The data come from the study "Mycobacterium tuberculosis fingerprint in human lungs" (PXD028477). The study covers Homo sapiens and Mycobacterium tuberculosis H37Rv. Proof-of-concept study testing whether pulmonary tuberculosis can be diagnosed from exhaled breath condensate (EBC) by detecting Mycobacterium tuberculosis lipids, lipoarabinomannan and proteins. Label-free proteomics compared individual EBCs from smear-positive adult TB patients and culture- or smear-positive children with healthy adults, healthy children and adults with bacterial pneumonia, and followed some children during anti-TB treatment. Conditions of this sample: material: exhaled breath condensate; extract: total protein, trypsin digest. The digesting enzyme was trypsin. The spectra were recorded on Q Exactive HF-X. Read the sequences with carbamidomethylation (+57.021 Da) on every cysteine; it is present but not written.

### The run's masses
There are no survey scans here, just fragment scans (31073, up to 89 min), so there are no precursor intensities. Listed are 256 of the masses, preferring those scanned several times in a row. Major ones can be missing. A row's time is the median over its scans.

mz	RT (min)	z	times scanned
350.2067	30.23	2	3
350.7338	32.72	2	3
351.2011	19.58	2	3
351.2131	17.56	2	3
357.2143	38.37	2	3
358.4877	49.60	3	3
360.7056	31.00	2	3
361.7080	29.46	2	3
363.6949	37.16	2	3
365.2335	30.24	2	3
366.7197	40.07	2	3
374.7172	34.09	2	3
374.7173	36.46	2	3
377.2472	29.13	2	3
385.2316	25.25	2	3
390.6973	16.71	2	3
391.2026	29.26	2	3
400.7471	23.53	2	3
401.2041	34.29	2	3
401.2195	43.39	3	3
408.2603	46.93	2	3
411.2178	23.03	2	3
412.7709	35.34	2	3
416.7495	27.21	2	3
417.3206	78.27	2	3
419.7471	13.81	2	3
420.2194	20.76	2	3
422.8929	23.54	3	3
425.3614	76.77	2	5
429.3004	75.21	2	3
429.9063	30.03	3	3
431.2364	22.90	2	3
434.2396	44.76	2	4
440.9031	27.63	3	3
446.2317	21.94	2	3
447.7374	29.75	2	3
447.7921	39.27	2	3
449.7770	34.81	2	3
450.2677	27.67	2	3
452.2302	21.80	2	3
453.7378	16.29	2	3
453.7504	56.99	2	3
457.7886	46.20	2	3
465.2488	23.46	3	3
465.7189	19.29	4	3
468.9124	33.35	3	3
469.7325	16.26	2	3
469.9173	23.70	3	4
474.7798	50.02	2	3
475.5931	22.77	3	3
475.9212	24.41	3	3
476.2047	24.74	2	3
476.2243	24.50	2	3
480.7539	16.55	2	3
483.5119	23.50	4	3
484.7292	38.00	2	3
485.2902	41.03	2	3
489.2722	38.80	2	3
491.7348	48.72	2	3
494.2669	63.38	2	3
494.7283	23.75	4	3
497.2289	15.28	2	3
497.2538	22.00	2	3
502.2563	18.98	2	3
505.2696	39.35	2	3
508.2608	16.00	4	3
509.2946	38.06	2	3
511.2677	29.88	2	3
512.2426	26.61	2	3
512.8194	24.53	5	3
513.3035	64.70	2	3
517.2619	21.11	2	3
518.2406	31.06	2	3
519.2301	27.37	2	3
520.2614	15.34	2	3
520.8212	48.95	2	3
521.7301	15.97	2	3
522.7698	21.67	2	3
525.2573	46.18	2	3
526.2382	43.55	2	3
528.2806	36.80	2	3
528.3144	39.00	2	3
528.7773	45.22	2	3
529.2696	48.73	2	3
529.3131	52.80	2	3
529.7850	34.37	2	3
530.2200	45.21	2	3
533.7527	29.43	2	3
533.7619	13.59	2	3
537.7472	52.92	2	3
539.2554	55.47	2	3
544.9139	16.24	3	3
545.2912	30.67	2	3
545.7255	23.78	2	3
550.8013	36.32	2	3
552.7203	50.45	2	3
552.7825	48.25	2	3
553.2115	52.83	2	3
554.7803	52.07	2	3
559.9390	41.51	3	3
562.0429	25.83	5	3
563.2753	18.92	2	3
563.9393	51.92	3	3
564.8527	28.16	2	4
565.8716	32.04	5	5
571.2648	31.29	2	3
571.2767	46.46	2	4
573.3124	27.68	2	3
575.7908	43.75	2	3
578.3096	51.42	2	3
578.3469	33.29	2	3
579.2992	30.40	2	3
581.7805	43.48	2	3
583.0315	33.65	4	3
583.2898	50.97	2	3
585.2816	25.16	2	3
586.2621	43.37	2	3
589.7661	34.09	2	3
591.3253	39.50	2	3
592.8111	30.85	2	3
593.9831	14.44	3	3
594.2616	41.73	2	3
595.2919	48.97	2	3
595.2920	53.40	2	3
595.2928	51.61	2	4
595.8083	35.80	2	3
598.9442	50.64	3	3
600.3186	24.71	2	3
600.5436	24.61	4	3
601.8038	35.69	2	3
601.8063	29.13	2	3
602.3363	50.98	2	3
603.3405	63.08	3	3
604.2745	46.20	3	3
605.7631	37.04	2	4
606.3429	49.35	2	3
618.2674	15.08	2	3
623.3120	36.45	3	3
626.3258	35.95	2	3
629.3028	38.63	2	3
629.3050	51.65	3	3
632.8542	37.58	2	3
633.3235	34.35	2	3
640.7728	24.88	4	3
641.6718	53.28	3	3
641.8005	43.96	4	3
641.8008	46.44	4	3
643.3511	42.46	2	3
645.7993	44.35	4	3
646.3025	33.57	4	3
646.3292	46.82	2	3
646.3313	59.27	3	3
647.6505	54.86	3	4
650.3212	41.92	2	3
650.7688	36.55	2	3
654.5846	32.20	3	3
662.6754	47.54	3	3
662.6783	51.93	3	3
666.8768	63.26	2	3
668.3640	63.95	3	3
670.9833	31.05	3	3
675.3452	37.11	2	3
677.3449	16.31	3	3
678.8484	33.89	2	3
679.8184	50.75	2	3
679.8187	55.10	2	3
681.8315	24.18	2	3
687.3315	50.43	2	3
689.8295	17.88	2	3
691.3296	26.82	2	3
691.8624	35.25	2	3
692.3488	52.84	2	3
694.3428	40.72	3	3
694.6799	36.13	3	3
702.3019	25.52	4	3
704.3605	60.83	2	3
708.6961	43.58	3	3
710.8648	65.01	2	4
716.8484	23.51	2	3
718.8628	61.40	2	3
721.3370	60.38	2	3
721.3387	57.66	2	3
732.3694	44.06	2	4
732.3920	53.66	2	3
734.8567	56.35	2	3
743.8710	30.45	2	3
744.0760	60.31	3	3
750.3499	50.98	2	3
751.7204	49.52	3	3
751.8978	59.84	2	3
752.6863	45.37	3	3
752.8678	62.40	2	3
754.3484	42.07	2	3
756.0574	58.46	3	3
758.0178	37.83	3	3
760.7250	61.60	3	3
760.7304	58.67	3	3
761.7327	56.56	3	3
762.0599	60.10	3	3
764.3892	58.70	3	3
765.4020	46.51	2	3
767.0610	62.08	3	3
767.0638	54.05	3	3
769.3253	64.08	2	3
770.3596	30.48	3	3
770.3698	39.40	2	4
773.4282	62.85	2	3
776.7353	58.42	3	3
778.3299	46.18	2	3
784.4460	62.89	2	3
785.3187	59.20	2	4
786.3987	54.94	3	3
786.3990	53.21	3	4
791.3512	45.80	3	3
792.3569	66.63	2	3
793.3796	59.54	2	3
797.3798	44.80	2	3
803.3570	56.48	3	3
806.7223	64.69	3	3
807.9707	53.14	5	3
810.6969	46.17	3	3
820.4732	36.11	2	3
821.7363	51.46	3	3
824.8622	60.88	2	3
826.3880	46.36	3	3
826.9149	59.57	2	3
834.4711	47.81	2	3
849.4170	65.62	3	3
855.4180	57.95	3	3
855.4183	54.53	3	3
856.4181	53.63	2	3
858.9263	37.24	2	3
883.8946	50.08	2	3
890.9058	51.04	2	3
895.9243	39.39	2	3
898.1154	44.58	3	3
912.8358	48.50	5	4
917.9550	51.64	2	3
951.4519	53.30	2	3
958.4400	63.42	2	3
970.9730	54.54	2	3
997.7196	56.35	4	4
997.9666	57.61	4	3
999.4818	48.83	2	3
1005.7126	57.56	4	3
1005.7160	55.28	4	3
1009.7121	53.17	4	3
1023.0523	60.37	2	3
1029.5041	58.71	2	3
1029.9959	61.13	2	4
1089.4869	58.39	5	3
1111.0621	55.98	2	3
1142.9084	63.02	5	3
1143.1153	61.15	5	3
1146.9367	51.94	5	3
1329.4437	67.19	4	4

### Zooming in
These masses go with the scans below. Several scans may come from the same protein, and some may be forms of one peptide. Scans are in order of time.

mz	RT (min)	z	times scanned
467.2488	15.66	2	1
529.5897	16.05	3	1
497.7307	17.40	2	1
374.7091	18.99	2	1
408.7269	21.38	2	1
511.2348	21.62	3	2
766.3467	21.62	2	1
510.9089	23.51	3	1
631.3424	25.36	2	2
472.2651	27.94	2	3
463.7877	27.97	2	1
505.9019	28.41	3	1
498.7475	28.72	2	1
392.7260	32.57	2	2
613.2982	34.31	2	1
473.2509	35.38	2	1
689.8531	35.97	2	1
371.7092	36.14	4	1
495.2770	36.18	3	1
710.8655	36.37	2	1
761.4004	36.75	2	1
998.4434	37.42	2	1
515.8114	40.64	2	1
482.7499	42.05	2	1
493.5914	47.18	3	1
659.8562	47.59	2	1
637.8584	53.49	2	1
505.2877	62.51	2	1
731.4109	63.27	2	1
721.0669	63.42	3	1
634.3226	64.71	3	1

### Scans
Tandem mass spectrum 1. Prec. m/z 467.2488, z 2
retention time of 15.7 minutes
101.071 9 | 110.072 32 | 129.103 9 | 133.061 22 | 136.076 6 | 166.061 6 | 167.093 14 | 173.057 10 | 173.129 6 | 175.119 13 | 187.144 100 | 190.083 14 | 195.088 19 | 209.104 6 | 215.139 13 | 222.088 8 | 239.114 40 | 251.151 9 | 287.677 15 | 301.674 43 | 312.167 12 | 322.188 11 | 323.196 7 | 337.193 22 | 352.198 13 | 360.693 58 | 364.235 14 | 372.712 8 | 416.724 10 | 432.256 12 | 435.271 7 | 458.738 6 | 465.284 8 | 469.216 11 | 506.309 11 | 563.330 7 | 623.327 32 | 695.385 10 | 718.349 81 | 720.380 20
Marked peaks: 133.061 y1, 190.083 y2, 469.216 y5, 695.385 y7, 416.724 y8^2, 239.114 b2, 352.198 b3, 465.284 b4, 301.674 b5^2, 337.193 b6^2, 372.712 b7^2, 173.057 y2-NH3, 458.738 precursor-NH3^2, 322.188 internal LHA, 364.235 internal HLL, 435.271 internal LLHA, 110.072 H immonium
Peptide: THLLHAAGN
Confidence: 99%
Other candidates: nothing close
From: Chromosomal replication initiator protein DnaA (dnaA, P9WNW3, Mycobacterium tuberculosis)

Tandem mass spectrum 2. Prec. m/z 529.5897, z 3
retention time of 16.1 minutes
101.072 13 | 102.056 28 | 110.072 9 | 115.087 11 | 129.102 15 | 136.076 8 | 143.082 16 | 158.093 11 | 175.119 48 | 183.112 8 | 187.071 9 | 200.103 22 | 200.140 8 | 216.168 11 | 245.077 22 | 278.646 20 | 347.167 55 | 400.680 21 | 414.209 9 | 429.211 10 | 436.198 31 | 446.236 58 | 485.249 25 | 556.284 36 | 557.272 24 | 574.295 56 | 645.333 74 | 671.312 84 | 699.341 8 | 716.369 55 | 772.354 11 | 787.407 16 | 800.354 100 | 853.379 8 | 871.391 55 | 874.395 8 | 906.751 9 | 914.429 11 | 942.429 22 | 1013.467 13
Marked peaks: 175.119 y1, 347.167 y3, 446.236 y4, 574.295 y5, 645.333 y6, 716.369 y7, 787.407 y8, 414.209 b3, 485.249 b4, 556.284 b5, 278.646 b5^2, 671.312 b6, 800.354 b7, 400.680 b7^2, 871.391 b8, 436.198 b8^2, 942.429 b9, 1013.467 b10, 158.093 y1-NH3, 429.211 y4-NH3, 557.272 y5-NH3, 699.341 y7-NH3, 853.379 b8-H2O, 772.354 a7, 914.429 a9, 115.087 internal AA-CO, 143.082 internal AA, 187.071 internal AD, 200.103 internal AQ, 245.077 internal DE, 101.072 Q immonium, 102.056 E immonium
Peptide: RQEAADEAAAQVGDR
Confidence: 99%
Other candidates: nothing close
From: Probable short-chain type dehydrogenase/reductase (fabG5, I6YEB6, Mycobacterium tuberculosis)

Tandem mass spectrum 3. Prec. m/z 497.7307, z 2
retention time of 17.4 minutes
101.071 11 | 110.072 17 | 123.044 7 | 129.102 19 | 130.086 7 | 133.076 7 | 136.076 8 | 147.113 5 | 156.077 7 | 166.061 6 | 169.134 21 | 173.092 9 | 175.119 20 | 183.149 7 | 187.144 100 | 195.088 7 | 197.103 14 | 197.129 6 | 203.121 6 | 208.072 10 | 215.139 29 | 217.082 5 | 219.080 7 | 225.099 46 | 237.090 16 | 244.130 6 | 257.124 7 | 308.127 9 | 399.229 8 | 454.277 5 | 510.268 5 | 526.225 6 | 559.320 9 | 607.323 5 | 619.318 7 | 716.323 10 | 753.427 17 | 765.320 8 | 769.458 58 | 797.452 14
Marked peaks: 237.090 y2, 308.127 y3, 215.139 b2, 173.092 y2-CH4SO, 219.080 y2-H2O, 244.130 y3-CH4SO, 716.323 y8-CH4SO, 197.129 b2-H2O, 187.144 a2, 257.124 internal AGQ, 101.071 Q immonium
Peptide: TISEAGQAM(+15.99)A
Confidence: 50%
Other candidates: nothing close
From: 6 kDa early secretory antigenic target (esxA, P9WNK7, Mycobacterium tuberculosis), if the peptide is right

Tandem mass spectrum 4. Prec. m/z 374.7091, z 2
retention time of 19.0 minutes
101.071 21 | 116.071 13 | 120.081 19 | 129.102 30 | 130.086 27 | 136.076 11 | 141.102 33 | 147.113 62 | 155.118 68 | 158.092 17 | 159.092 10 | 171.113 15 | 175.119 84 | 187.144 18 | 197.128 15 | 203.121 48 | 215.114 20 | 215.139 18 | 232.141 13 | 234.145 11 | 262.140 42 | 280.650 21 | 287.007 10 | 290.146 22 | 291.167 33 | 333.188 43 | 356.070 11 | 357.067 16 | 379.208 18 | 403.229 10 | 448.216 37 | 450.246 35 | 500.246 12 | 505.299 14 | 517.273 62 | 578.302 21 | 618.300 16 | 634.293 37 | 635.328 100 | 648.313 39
Marked peaks: 175.119 y1, 232.141 y2, 379.208 y3, 450.246 y4, 578.302 y5, 635.328 y6, 171.113 b2, 517.273 b5, 158.092 y1-NH3, 215.114 y2-NH3, 618.300 y6-NH3, 500.246 b5-NH3, 101.071 Q immonium, 120.081 F immonium
Peptide: IGQAFGR
Confidence: 99%
Other candidates: nothing close
From: Chromosomal replication initiator protein DnaA (dnaA, P9WNW3, Mycobacterium tuberculosis)

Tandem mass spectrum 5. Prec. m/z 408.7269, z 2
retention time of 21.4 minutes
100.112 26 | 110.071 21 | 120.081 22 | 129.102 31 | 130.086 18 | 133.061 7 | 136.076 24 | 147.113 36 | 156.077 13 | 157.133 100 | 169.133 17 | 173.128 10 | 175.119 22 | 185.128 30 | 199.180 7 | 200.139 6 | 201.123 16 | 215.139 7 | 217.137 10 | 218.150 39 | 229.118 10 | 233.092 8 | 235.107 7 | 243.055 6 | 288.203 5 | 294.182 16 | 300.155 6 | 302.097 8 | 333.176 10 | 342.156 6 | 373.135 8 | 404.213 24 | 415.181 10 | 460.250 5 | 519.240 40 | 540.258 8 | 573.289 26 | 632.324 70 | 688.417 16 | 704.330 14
Marked peaks: 147.113 y1, 218.150 y2, 333.176 y3, 404.213 y4, 519.240 y5, 632.324 y6, 185.128 b2, 129.102 y1-H2O, 130.086 y1-NH3, 200.139 y2-H2O, 201.123 y2-NH3, 157.133 a2, 229.118 internal LD, 300.155 internal LDA, 302.097 internal DAD, 373.135 internal DADA, 415.181 internal LDAD
Peptide: ALLDADAK
Confidence: 99%
Other candidates: nothing close
From: Phosphoglycerate kinase (pgk, P9WID1, Mycobacterium tuberculosis)

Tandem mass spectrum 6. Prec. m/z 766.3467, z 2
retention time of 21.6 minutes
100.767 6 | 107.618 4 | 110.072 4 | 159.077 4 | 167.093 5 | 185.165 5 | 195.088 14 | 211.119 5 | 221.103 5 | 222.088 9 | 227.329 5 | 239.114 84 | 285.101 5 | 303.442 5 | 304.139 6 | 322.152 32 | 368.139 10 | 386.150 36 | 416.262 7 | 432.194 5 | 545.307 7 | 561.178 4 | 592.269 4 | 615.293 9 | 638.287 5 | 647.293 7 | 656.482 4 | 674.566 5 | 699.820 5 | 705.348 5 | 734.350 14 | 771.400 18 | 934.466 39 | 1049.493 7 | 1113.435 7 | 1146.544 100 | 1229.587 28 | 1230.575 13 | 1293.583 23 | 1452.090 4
Marked peaks: 416.262 y4, 545.307 y5, 771.400 y7, 934.466 y8, 1049.493 y9, 1146.544 y10, 1293.583 y11, 647.293 y11^2, 239.114 b2, 386.150 b3, 1229.587 y11-CH4SO, 615.293 y11-CH4SO^2, 638.287 y11-H2O^2, 221.103 b2-H2O, 322.152 b3-CH4SO, 368.139 b3-H2O, 211.119 a2, 734.350 precursor-CH4SO^2, 285.101 internal HM(+15.99), 110.072 H immonium
Peptide: THM(+15.99)PDYPEEGALR
Confidence: 99%
Other candidates: nothing close
From: Putative thiosulfate sulfurtransferase SseA (sseA, P9WHF7, Mycobacterium tuberculosis)

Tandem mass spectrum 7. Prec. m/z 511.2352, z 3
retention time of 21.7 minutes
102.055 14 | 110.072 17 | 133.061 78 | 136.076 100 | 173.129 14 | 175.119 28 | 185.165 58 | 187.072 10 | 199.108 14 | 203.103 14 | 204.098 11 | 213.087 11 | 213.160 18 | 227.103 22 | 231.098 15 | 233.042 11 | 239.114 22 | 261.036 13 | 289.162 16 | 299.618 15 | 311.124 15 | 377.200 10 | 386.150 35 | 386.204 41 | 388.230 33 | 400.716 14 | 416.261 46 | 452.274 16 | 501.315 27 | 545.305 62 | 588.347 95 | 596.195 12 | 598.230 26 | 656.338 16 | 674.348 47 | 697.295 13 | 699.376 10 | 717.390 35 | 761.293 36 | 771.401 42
The same neutral mass as scan 6, at another charge and at about the same time. The peaks in common include scan 6's b2, b3, y4, y5 and y7.
Marked peaks: 175.119 y1, 416.261 y4, 545.305 y5, 674.348 y6, 771.401 y7, 386.204 y7^2, 239.114 b2, 386.150 b3, 598.230 b5, 299.618 b5^2, 761.293 b6, 656.338 y6-H2O, 377.200 y7-H2O^2, 697.295 b6-CH4SO, 187.072 internal EG, 199.108 internal PE-CO, 213.087 internal PD, 227.103 internal PE, 102.055 E immonium, 110.072 H immonium, 136.076 Y immonium
Peptide: THM(+15.99)PDYPEEGALR
Confidence: 99%
Other candidates: nothing close
From: Putative thiosulfate sulfurtransferase SseA (sseA, P9WHF7, Mycobacterium tuberculosis)

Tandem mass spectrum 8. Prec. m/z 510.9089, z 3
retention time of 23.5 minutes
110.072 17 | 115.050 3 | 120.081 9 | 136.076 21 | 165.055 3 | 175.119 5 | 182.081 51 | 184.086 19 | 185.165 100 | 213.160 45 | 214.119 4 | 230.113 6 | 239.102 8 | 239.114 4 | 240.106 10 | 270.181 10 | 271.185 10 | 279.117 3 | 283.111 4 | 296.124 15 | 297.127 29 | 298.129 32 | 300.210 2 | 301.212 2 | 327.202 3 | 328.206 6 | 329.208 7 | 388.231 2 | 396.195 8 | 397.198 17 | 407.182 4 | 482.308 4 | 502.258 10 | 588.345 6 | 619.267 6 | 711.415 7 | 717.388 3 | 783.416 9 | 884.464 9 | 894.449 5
Marked peaks: 175.119 y1, 619.267 y5, 894.449 b8-H2O, 110.072 H immonium, 120.081 F immonium
Peptide: FEVHAQTVEDEAR
Confidence: 60%
Other candidates: nothing close
From: ESAT-6-like protein EsxJ (esxJ, P9WNJ9, Mycobacterium tuberculosis) (or a close relative), if the peptide is right

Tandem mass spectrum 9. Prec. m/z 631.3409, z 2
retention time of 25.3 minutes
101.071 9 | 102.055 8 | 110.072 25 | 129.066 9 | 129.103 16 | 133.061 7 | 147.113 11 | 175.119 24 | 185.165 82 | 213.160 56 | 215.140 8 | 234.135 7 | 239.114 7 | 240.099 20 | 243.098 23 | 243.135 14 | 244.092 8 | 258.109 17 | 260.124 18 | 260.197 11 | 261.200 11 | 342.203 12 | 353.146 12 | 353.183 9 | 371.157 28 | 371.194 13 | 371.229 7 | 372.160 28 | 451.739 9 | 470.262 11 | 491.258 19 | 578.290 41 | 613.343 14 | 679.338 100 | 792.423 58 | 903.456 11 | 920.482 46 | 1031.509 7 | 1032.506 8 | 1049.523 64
Marked peaks: 175.119 y1, 491.258 y4, 578.290 y5, 679.338 y6, 792.423 y7, 920.482 y8, 1049.523 y9, 213.160 b2, 342.203 b3, 470.262 b4, 903.456 y8-NH3, 451.739 y8-H2O^2, 1031.509 y9-H2O, 1032.506 y9-NH3, 185.165 a2, 215.140 internal LT, 240.099 internal EQ-H2O, 243.135 internal LE, 258.109 internal EQ, 353.183 internal LEQ-H2O, 371.194 internal LEQ, 101.071 Q immonium, 102.055 E immonium
Peptide: VLEQLTSSTQR
Confidence: 99%
Other candidates: nothing close
From: Phosphoglycerate kinase (pgk, P9WID1, Mycobacterium tuberculosis)

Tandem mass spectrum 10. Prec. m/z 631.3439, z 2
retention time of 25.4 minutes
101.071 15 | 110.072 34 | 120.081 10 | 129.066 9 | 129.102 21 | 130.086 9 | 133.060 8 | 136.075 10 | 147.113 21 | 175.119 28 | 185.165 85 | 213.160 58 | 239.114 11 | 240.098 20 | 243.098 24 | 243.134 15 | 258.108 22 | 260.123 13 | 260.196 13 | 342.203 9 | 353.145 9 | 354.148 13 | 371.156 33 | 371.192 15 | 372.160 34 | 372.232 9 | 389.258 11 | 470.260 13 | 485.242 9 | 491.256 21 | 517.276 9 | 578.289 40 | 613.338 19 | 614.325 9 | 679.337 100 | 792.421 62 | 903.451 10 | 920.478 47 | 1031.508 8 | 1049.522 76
Same precursor as scan 9 and at about the same time. Recurring here: that scan's b4, y1, y4, y5, y6, y7, y8 and y9.
Marked peaks: 175.119 y1, 491.256 y4, 578.289 y5, 679.337 y6, 792.421 y7, 920.478 y8, 1049.522 y9, 213.160 b2, 342.203 b3, 470.260 b4, 903.451 y8-NH3, 1031.508 y9-H2O, 185.165 a2, 240.098 internal EQ-H2O, 243.134 internal LE, 258.108 internal EQ, 371.192 internal LEQ, 101.071 Q immonium
Peptide: VLEQLTSSTQR
Confidence: 99%
Other candidates: nothing close
From: Phosphoglycerate kinase (pgk, P9WID1, Mycobacterium tuberculosis)

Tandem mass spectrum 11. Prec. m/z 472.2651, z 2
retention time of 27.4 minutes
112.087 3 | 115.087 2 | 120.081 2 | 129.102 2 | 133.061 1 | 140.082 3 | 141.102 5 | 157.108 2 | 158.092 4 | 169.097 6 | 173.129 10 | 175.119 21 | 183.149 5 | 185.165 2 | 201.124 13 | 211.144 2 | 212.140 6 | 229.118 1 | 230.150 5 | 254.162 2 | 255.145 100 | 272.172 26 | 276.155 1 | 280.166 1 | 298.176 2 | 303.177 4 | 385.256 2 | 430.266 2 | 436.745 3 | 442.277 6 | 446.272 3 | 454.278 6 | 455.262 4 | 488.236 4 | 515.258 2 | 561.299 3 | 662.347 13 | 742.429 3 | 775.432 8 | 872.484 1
Marked peaks: 175.119 y1, 446.272 y4, 561.299 y5, 662.347 y6, 775.432 y7, 872.484 y8, 436.745 y8^2, 169.097 b2, 157.108 y1-H2O, 158.092 y1-NH3, 141.102 a2, 112.087 R-NH3 immonium
Peptide: APITDALSR
Confidence: 99%
Other candidates: nothing close
From: Chromosomal replication initiator protein DnaA (dnaA, P9WNW3, Mycobacterium tuberculosis)

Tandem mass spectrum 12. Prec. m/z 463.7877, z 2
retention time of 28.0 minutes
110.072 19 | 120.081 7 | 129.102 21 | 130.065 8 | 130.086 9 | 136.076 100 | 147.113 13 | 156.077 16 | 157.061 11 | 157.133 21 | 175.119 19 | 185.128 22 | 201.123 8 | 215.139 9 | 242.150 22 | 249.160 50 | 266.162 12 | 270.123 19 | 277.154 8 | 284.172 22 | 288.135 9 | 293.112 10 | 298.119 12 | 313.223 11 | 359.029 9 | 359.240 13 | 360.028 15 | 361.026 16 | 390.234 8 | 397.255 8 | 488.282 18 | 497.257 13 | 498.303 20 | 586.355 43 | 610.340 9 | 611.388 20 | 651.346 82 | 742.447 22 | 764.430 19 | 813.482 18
Marked peaks: 147.113 y1, 390.234 y4, 586.355 y6, 742.447 y8, 813.482 y9, 185.128 b2, 242.150 b3, 129.102 y1-H2O, 130.086 y1-NH3, 157.133 a2
Peptide: IAGVPVGSVK
Confidence: 99%
Other candidates: nothing close
From: Mce-family protein Mce4B (mce4B, I6X7G8, Mycobacterium tuberculosis)

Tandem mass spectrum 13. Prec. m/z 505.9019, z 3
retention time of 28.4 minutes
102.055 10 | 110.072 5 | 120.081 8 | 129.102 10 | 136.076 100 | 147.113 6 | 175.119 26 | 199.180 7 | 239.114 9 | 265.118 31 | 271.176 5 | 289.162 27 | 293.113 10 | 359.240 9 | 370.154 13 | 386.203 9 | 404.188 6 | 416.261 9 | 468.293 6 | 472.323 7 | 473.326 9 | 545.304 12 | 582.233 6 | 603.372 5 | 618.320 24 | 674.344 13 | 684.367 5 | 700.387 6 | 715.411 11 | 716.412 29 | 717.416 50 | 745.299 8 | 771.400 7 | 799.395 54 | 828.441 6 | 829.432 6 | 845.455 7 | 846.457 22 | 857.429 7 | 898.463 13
Relative to scan 6, the neutral mass is about 15.99 Da lighter. The peaks in common include scan 6's b2, y4, y5 and y7. Shifted by that mass: scan 6's b3 to 370.154.
Marked peaks: 175.119 y1, 359.240 y3, 416.261 y4, 545.304 y5, 674.344 y6, 771.400 y7, 386.203 y7^2, 239.114 b2, 370.154 b3, 582.233 b5, 745.299 b6, 271.176 y2-NH3, 102.055 E immonium, 110.072 H immonium, 136.076 Y immonium
Peptide: THMPDYPEEGALR
Confidence: 99%
Other candidates: nothing close
From: Putative thiosulfate sulfurtransferase SseA (sseA, P9WHF7, Mycobacterium tuberculosis)

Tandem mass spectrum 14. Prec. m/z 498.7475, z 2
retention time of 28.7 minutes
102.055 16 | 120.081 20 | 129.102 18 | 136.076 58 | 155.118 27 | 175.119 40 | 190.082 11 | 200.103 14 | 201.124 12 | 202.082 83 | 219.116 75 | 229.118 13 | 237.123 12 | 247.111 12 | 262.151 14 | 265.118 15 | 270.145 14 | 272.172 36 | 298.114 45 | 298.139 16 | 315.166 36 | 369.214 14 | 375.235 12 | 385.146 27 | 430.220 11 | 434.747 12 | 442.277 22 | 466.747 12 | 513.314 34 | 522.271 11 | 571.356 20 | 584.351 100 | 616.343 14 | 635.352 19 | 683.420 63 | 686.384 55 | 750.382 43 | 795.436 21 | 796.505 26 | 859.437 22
Marked peaks: 175.119 y1, 262.151 y2, 375.235 y3, 522.271 y4, 635.352 y5, 750.382 y6, 247.111 b2, 571.356 y5-CH4SO, 686.384 y6-CH4SO, 298.139 b3-CH4SO, 219.116 a2, 466.747 precursor-CH4SO^2
Peptide: M(+15.99)VDLM(+15.99)ISR
Confidence: 99%
Other candidates: nothing close
From: ATP-dependent Clp protease ATP-binding subunit ClpC1 (clpC1, P9WPC9, Mycobacterium tuberculosis)
Probable co-eluting peptide: SNLVAAGPIR, charge 2, m/z 499.29; its peaks: 202.082 b2, 315.166 b3, 442.277 y4, 513.314 y5, 584.351 y6, 683.420 y7, 796.505 y8

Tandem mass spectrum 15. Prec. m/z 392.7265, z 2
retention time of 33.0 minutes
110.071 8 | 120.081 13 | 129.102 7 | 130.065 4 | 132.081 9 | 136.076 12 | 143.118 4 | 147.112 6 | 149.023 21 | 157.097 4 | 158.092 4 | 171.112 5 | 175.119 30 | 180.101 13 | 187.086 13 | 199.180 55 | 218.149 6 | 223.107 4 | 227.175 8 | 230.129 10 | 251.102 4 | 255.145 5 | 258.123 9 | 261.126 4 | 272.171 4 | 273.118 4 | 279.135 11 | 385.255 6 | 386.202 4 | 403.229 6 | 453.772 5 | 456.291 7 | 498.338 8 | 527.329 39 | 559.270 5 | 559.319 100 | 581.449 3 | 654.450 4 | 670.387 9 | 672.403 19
Marked peaks: 175.119 y1, 272.171 y2, 385.255 y3, 456.291 y4, 527.329 y5, 258.123 b2, 158.092 y1-NH3, 255.145 y2-NH3, 230.129 a2
Peptide: AWAALPR
Confidence: 99%
Other candidates: nothing close
From: Diglucosylglycerate octanoyltransferase (octT, P71725, Mycobacterium tuberculosis)

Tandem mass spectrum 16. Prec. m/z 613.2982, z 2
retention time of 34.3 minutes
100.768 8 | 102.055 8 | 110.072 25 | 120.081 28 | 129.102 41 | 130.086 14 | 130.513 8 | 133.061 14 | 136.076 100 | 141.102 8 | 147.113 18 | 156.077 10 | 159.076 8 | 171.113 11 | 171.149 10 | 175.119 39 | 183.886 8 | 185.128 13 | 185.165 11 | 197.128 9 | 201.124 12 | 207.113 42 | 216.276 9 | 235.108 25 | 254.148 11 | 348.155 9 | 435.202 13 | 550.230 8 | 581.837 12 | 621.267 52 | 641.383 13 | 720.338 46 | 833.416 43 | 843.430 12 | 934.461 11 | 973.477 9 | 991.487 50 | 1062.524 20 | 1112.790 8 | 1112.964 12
Marked peaks: 175.119 y1, 435.202 y3, 550.230 y4, 621.267 y5, 720.338 y6, 833.416 y7, 934.461 y8, 991.487 y9, 1062.524 y10, 235.108 b2, 973.477 y9-H2O, 207.113 a2, 159.076 internal GT, 171.113 internal VA, 102.055 E immonium, 136.076 Y immonium
Peptide: YAGTLVADEMR
Confidence: 99%
Other candidates: nothing close
From: Phosphoglycerate kinase (pgk, P9WID1, Mycobacterium tuberculosis)

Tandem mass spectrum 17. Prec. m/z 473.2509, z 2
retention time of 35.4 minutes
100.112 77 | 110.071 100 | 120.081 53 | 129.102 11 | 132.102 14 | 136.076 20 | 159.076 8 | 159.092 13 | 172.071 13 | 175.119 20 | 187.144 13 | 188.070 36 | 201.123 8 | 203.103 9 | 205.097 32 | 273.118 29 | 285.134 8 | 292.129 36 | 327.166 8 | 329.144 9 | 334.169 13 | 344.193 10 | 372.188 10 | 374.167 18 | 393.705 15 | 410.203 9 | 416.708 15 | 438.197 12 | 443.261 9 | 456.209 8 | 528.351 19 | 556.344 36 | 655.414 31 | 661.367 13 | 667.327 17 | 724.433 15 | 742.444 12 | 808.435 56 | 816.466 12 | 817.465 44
Marked peaks: 132.102 y1, 661.367 y5, 808.435 y6, 285.134 b2, 667.327 b5, 334.169 b5^2, 110.071 H immonium, 120.081 F immonium
Peptide: HFRPEFL
Confidence: 90%
Other candidates: nothing close
From: ATP-dependent Clp protease ATP-binding subunit ClpC1 (clpC1, P9WPC9, Mycobacterium tuberculosis) (or a close relative)

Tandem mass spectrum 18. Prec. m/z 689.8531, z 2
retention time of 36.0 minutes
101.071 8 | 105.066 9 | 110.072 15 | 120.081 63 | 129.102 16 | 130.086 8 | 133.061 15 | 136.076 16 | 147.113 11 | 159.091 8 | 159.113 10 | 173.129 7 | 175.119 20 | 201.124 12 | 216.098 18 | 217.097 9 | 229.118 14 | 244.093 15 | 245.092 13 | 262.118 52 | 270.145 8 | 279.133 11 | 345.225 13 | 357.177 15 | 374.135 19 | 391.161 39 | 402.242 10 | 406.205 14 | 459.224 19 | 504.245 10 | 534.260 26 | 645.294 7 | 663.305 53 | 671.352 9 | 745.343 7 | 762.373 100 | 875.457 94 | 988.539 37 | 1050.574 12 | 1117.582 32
Marked peaks: 175.119 y1, 406.205 y4, 534.260 y5, 663.305 y6, 762.373 y7, 875.457 y8, 988.539 y9, 1117.582 y10, 262.118 b2, 391.161 b3, 504.245 b4, 645.294 y6-H2O, 745.343 y7-NH3, 245.092 b2-NH3, 374.135 b3-NH3, 201.124 internal VE-CO, 216.098 internal NE-CO, 229.118 internal VE, 244.093 internal NE, 357.177 internal NEL, 101.071 Q immonium, 120.081 F immonium
Peptide: FNELLVEQGSSR
Confidence: 99%
Other candidates: nothing close
From: Trigger factor (tig, P9WG55, Mycobacterium tuberculosis)

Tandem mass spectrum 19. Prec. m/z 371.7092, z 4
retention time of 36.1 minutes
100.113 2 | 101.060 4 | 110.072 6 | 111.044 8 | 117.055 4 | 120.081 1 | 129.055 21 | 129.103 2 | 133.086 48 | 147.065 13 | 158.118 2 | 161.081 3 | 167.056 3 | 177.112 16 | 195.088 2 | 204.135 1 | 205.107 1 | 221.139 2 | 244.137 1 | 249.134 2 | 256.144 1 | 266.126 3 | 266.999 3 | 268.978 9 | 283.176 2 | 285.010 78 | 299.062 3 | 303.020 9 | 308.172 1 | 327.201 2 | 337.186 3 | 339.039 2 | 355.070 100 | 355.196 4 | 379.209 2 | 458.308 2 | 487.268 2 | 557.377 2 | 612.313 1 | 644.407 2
Marked peaks: 204.135 y2, 487.268 y4, 244.137 y4^2, 266.126 b3, 379.209 b4, 129.103 y1-H2O, 110.072 H immonium
Peptide: AGHIPTAVHIPWGK
Confidence: 90%
Other candidates: nothing close
From: Putative thiosulfate sulfurtransferase SseA (sseA, P9WHF7, Mycobacterium tuberculosis)

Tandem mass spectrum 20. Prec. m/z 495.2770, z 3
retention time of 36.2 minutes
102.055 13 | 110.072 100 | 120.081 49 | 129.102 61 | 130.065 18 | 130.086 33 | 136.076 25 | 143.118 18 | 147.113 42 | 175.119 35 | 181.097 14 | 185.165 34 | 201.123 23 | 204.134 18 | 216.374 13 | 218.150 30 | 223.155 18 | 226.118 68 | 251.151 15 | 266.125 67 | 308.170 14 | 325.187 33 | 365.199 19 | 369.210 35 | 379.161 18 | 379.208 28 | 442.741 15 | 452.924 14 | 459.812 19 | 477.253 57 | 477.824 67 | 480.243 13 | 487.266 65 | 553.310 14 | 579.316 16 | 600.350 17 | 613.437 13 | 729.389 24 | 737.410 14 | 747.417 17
Same neutral mass as scan 19, at another charge and at about the same time. Shared peaks include that scan's b3, b4, y2 and y4.
Marked peaks: 147.113 y1, 204.134 y2, 487.266 y4, 600.350 y5, 737.410 y6, 369.210 y6^2, 553.310 y10^2, 266.125 b3, 379.208 b4, 747.417 b8, 442.741 b9^2, 129.102 y1-H2O, 130.086 y1-NH3, 223.155 internal HI-CO, 251.151 internal HI, 308.170 internal GHI, 110.072 H immonium
Peptide: AGHIPTAVHIPWGK
Confidence: 99%
Other candidates: nothing close
From: Putative thiosulfate sulfurtransferase SseA (sseA, P9WHF7, Mycobacterium tuberculosis)

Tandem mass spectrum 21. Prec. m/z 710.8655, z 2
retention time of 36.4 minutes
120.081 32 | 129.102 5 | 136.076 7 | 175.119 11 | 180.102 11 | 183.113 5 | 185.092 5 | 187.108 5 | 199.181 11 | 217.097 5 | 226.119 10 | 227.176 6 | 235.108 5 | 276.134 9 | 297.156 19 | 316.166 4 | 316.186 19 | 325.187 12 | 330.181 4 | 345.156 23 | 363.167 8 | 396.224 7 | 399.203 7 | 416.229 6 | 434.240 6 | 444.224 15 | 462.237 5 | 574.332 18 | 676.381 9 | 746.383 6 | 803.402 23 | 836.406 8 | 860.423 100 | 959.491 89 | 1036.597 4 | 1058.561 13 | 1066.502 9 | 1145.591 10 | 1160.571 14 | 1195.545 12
Marked peaks: 175.119 y1, 574.332 y6, 746.383 y8, 803.402 y9, 860.423 y10, 959.491 y11, 1058.561 y12, 1145.591 y13, 276.134 b3, 363.167 b4, 462.237 b5, 345.156 b4-H2O, 444.224 b5-H2O, 434.240 a5, 187.108 internal SV, 217.097 internal FS-H2O, 235.108 internal FS, 120.081 F immonium
Peptide: GAFSVVGGGDSAAAVR
Confidence: 99%
Other candidates: nothing close
From: Phosphoglycerate kinase (pgk, P9WID1, Mycobacterium tuberculosis)

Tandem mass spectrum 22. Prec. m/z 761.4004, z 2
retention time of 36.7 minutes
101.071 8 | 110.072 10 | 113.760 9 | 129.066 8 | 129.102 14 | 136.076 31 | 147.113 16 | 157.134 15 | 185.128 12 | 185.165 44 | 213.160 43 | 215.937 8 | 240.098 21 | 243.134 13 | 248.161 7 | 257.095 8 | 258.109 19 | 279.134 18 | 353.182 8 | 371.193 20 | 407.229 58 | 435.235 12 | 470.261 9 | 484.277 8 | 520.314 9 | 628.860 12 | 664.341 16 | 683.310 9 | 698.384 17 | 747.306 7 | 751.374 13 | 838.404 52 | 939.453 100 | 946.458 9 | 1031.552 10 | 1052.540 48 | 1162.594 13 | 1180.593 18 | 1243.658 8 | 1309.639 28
Against scan 10, this peptide measures about 260.11 Da heavier. The peaks in common include that scan's b2 and b4. Moved by the same mass: scan 10's y1 to 435.235 (y3 here), y4 to 751.374 (y6 here), y5 to 838.404 (y7 here), y6 to 939.453 (y8 here), y7 to 1052.540 (y9 here).
Marked peaks: 279.134 y2, 435.235 y3, 664.341 y5, 751.374 y6, 838.404 y7, 939.453 y8, 1052.540 y9, 1180.593 y10, 1309.639 y11, 213.160 b2, 470.261 b4, 1243.658 b11, 1162.594 y10-H2O, 185.165 a2, 240.098 internal EQ-H2O, 243.134 internal LE, 258.109 internal EQ, 353.182 internal LEQ-H2O, 371.193 internal LEQ, 484.277 internal LEQL, 101.071 Q immonium, 136.076 Y immonium
Peptide: VLEQLTSSTQRPY
Confidence: 99%
Other candidates: nothing close
From: Phosphoglycerate kinase (pgk, P9WID1, Mycobacterium tuberculosis)

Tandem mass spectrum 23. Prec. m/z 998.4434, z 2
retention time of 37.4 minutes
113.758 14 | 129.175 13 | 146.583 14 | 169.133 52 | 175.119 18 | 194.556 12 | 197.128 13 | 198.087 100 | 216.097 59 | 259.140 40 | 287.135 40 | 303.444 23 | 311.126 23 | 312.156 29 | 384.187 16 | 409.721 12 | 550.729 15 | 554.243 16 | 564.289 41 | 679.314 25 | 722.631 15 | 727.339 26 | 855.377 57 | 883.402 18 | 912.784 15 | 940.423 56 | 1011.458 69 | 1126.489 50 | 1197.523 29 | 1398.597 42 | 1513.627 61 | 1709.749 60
Marked peaks: 175.119 y1, 564.289 y4, 679.314 y5, 883.402 y7, 940.423 y8, 1011.458 y9, 1126.489 y10, 1197.523 y11, 1398.597 y13, 1513.627 y14, 1709.749 y16, 855.377 y16^2, 216.097 b3, 287.135 b4, 384.187 b5, 198.087 b3-H2O, 259.140 a4, 169.133 internal PV-CO, 197.128 internal PV, 312.156 internal PVD
Peptide: GSAAPVDSNADAGGFDQFNR
Confidence: 99%
Other candidates: nothing close
From: Cell wall synthesis protein Wag31 (wag31, P9WMU1, Mycobacterium tuberculosis)

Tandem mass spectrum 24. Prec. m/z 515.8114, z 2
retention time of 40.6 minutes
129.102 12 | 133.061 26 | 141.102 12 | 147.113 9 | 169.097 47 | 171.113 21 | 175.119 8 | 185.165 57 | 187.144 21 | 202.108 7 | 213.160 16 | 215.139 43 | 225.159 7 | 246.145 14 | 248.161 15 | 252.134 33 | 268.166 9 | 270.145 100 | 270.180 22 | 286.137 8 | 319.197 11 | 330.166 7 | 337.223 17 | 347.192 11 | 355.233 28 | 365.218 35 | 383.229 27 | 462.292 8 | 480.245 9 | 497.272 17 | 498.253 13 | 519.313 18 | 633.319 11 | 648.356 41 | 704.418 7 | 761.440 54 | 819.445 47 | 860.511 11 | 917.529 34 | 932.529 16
Marked peaks: 147.113 y1, 248.161 y2, 319.197 y3, 519.313 y5, 648.356 y6, 761.440 y7, 860.511 y8, 917.529 y9, 171.113 b2, 270.180 b3, 129.102 y1-H2O, 330.166 internal IES
Peptide: LGVIESLATK
Confidence: 99%
Other candidates: nothing close
From: Phosphoglycerate kinase (pgk, P9WID1, Mycobacterium tuberculosis)
Probable co-eluting peptide: VLDELTLTK, charge 2, m/z 516.30; its peaks: 213.160 b2, 462.292 y4, 704.418 y6, 819.445 y7, 932.529 y8

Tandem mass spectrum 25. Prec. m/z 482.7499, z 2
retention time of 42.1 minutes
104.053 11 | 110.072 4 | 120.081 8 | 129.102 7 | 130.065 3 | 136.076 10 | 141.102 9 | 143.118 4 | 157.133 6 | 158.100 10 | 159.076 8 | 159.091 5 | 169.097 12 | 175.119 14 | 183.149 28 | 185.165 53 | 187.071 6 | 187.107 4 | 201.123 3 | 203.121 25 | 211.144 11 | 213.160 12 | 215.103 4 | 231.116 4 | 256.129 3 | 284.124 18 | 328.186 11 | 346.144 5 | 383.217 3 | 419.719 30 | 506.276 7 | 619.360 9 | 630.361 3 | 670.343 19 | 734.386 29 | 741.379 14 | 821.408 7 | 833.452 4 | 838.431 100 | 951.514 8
Marked peaks: 175.119 y1, 506.276 y4, 619.360 y5, 734.386 y6, 833.452 y7, 231.116 b2, 346.144 b3, 203.121 a2, 104.053 M immonium
Peptide: MVDLMISR
Confidence: 99%
Other candidates: nothing close
From: ATP-dependent Clp protease ATP-binding subunit ClpC1 (clpC1, P9WPC9, Mycobacterium tuberculosis)
Probable co-eluting peptide: LVDAPLPAWTHAR, charge 3, m/z 482.93; its peaks: 213.160 b2, 328.186 b3, 383.217 y3, 670.343 y5, 741.379 y6, 838.431 y7, 951.514 y8

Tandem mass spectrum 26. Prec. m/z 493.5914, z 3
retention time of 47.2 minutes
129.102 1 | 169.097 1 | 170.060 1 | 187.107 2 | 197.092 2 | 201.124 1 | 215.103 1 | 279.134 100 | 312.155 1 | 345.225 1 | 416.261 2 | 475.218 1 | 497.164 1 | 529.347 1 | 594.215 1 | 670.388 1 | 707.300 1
Marked peaks: 345.225 y3, 416.261 y4, 529.347 y5, 497.164 b4, 594.215 b5, 707.300 b6
Peptide: DHEDPLAATIALGR
Confidence: 90%
Other candidates: nothing close
From: Probable short-chain type dehydrogenase/reductase (fabG5, I6YEB6, Mycobacterium tuberculosis)

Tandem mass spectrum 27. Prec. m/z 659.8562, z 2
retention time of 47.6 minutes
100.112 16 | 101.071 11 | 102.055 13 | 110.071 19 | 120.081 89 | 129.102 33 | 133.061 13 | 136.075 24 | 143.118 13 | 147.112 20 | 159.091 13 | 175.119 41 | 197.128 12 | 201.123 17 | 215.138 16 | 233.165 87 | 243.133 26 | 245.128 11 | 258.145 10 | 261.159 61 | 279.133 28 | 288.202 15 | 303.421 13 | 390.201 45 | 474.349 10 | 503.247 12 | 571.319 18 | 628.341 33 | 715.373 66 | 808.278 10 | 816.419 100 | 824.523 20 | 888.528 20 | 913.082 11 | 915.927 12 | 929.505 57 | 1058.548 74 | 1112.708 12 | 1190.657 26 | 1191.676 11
Marked peaks: 175.119 y1, 288.202 y2, 571.319 y5, 628.341 y6, 715.373 y7, 816.419 y8, 929.505 y9, 1058.548 y10, 261.159 b2, 390.201 b3, 233.165 a2, 197.128 internal IT-H2O, 215.138 internal IT, 243.133 internal LE, 102.055 E immonium, 120.081 F immonium
Peptide: FLEITSGPGELR
Confidence: 99%
Other candidates: nothing close
From: Mce-family protein Mce4B (mce4B, I6X7G8, Mycobacterium tuberculosis)

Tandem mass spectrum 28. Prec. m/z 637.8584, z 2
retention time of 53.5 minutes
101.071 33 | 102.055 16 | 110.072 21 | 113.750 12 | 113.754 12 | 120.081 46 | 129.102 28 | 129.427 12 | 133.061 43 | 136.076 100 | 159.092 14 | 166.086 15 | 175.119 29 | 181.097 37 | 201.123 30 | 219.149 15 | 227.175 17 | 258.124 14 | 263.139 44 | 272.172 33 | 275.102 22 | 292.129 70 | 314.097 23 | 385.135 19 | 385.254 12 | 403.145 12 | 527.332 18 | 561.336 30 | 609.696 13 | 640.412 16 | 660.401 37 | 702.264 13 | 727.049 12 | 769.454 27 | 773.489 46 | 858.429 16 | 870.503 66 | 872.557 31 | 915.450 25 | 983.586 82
Marked peaks: 175.119 y1, 272.172 y2, 385.254 y3, 527.332 y5, 640.412 y6, 769.454 y7, 870.503 y8, 983.586 y9, 292.129 b2, 275.102 b2-NH3, 101.071 Q immonium, 102.055 E immonium, 136.076 Y immonium
Peptide: YQLTELAALPR
Confidence: 99%
Other candidates: nothing close
From: ERCC4 domain-containing protein (Rv2529, P95024, Mycobacterium tuberculosis)

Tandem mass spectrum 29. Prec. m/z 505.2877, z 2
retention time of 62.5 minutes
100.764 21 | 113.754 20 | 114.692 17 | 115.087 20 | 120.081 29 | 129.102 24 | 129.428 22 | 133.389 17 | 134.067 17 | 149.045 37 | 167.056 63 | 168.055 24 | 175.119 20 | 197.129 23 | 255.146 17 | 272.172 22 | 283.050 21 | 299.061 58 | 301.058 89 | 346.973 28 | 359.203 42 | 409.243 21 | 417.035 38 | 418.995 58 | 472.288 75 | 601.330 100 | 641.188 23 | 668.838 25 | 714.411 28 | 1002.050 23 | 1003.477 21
Marked peaks: 175.119 y1, 272.172 y2, 359.203 y3, 472.288 y4, 601.330 y5, 714.411 y6, 409.243 b4, 255.146 y2-NH3, 197.129 a2
Peptide: (-17.03)-QLALELSPR
Confidence: 99%
Other candidates: nothing close
From: Probable short-chain type dehydrogenase/reductase (fabG5, I6YEB6, Mycobacterium tuberculosis)

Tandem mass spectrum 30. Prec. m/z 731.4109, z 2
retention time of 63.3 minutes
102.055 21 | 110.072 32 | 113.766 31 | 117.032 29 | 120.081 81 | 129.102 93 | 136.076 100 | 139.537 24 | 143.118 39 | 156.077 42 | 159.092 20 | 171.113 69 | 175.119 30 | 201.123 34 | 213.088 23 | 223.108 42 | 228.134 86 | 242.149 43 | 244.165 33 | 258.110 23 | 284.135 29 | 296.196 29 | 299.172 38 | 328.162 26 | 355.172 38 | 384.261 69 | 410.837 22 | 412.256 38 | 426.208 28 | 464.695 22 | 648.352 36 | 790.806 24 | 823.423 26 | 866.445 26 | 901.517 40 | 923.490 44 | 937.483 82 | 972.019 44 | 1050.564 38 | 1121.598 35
Marked peaks: 156.077 y1, 284.135 y3, 355.172 y4, 426.208 y5, 866.445 y9, 937.483 y10, 1050.564 y11, 1121.598 y12, 171.113 b2, 228.134 b3, 412.256 b5, 143.118 a2, 384.261 a5, 242.149 internal GLA, 328.162 internal AQQ, 110.072 H immonium
Peptide: GIGLAIAQQLAAAGAH
Confidence: 99%
Other candidates: nothing close
From: Probable short-chain type dehydrogenase/reductase (fabG5, I6YEB6, Mycobacterium tuberculosis)

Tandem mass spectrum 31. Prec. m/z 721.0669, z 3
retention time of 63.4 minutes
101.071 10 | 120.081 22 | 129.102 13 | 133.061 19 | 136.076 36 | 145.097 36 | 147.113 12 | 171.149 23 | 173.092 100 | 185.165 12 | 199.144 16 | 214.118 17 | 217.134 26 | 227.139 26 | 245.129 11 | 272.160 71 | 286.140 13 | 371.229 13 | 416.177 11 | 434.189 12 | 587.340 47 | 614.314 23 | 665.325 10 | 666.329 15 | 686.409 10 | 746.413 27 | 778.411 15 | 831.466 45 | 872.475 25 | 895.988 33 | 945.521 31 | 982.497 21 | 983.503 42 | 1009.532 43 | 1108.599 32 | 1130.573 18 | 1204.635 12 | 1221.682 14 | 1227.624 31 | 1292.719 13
Marked peaks: 147.113 y1, 587.340 y5, 686.409 y6, 872.475 y8, 1009.532 y9, 1108.599 y10, 1221.682 y11, 1292.719 y12, 746.413 y14^2, 831.466 y16^2, 895.988 y17^2, 945.521 y18^2, 173.092 b2, 272.160 b3, 371.229 b4, 129.102 y1-H2O, 145.097 a2, 171.149 internal VV-CO, 199.144 internal VV, 286.140 internal VEG, 101.071 Q immonium
Peptide: TAVVEGLAQAIVHGEVPETLK
Confidence: 99%
Other candidates: nothing close
From: ATP-dependent Clp protease ATP-binding subunit ClpC1 (clpC1, P9WPC9, Mycobacterium tuberculosis)

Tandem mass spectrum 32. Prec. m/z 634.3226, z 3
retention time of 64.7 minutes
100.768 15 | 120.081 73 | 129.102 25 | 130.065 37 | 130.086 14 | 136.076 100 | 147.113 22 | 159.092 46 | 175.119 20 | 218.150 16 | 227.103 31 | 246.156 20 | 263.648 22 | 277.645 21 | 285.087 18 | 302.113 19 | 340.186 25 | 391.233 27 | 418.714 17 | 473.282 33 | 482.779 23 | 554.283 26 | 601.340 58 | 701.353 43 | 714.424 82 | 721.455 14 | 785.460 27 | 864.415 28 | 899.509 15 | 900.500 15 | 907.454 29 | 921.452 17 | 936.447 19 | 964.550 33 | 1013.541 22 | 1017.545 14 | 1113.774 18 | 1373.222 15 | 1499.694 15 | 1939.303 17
Marked peaks: 175.119 y1, 246.156 y2, 473.282 y4, 601.340 y5, 714.424 y6, 785.460 y7, 899.509 y8, 1013.541 y9, 302.113 b2, 159.092 W immonium
Peptide: WDATATELNNALQNLAR
Confidence: 99%
Other candidates: nothing close
From: 6 kDa early secretory antigenic target (esxA, P9WNK7, Mycobacterium tuberculosis)

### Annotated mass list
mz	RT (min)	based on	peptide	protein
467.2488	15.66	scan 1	THLLHAAGN	dnaA
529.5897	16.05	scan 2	RQEAADEAAAQVGDR	fabG5
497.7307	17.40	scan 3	TISEAGQAM(+15.99)A (only a guess)	esxA, if the peptide is right
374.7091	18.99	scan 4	IGQAFGR	dnaA
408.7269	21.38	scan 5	ALLDADAK	pgk
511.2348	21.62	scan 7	THM(+15.99)PDYPEEGALR	sseA
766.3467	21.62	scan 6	THM(+15.99)PDYPEEGALR	sseA
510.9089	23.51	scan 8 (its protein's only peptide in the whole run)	FEVHAQTVEDEAR (uncertain)	esxJ (or a close relative), if the peptide is right (rests on one peptide)
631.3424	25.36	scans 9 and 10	VLEQLTSSTQR	pgk
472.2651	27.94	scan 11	APITDALSR	dnaA
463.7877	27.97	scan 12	IAGVPVGSVK	mce4B
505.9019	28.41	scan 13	THMPDYPEEGALR	sseA
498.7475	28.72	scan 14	M(+15.99)VDLM(+15.99)ISR	clpC1
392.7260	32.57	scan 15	AWAALPR	octT
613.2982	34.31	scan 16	YAGTLVADEMR	pgk
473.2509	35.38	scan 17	HFRPEFL	clpC1 (or a close relative)
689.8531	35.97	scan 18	FNELLVEQGSSR	tig
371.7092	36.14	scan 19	AGHIPTAVHIPWGK	sseA
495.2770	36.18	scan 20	AGHIPTAVHIPWGK	sseA
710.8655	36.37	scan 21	GAFSVVGGGDSAAAVR	pgk
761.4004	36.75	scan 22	VLEQLTSSTQRPY	pgk
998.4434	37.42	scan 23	GSAAPVDSNADAGGFDQFNR	wag31
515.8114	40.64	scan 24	LGVIESLATK	pgk
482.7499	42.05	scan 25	MVDLMISR	clpC1
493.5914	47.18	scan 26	DHEDPLAATIALGR	fabG5
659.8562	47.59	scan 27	FLEITSGPGELR	mce4B
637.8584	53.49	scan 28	YQLTELAALPR	ERCC4 domain-containing protein (P95024)
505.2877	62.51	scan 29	(-17.03)-QLALELSPR	fabG5
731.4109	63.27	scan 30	GIGLAIAQQLAAAGAH	fabG5
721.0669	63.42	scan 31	TAVVEGLAQAIVHGEVPETLK	clpC1
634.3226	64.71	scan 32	WDATATELNNALQNLAR	esxA

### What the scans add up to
- Scans 1, 4 and 11: 3 peptides of Chromosomal replication initiator protein DnaA (dnaA, P9WNW3, Mycobacterium tuberculosis). These scans cover residues 80-88, 215-223 and 462-468 of its 507 residues.
- Scans 2, 26, 29 and 30: 4 peptides of Probable short-chain type dehydrogenase/reductase (fabG5, I6YEB6, Mycobacterium tuberculosis). These scans cover residues 19-34, 41-55, 168-176 and 198-211 of its 260 residues.
- Scans 5, 9, 10, 16, 21, 22 and 24: 6 peptides of Phosphoglycerate kinase (pgk, P9WID1, Mycobacterium tuberculosis). These scans cover residues 50-57, 177-200, 213-222 and 353-368 of its 412 residues.
- Scans 6, 7, 13, 19 and 20: 2 peptides of Putative thiosulfate sulfurtransferase SseA (sseA, P9WHF7, Mycobacterium tuberculosis). These scans cover residues 188-214 of its 297 residues.
- Scans 12 and 27: 2 peptides of Mce-family protein Mce4B (mce4B, I6X7G8, Mycobacterium tuberculosis). These scans cover residues 63-72 and 112-123 of its 350 residues.
- Scans 14, 17, 25 and 31: 3 peptides of ATP-dependent Clp protease ATP-binding subunit ClpC1 (clpC1, P9WPC9, Mycobacterium tuberculosis). These scans cover residues 223-243, 704-710 and 730-737 of its 848 residues. 1 of the peptides could also come from a close relative.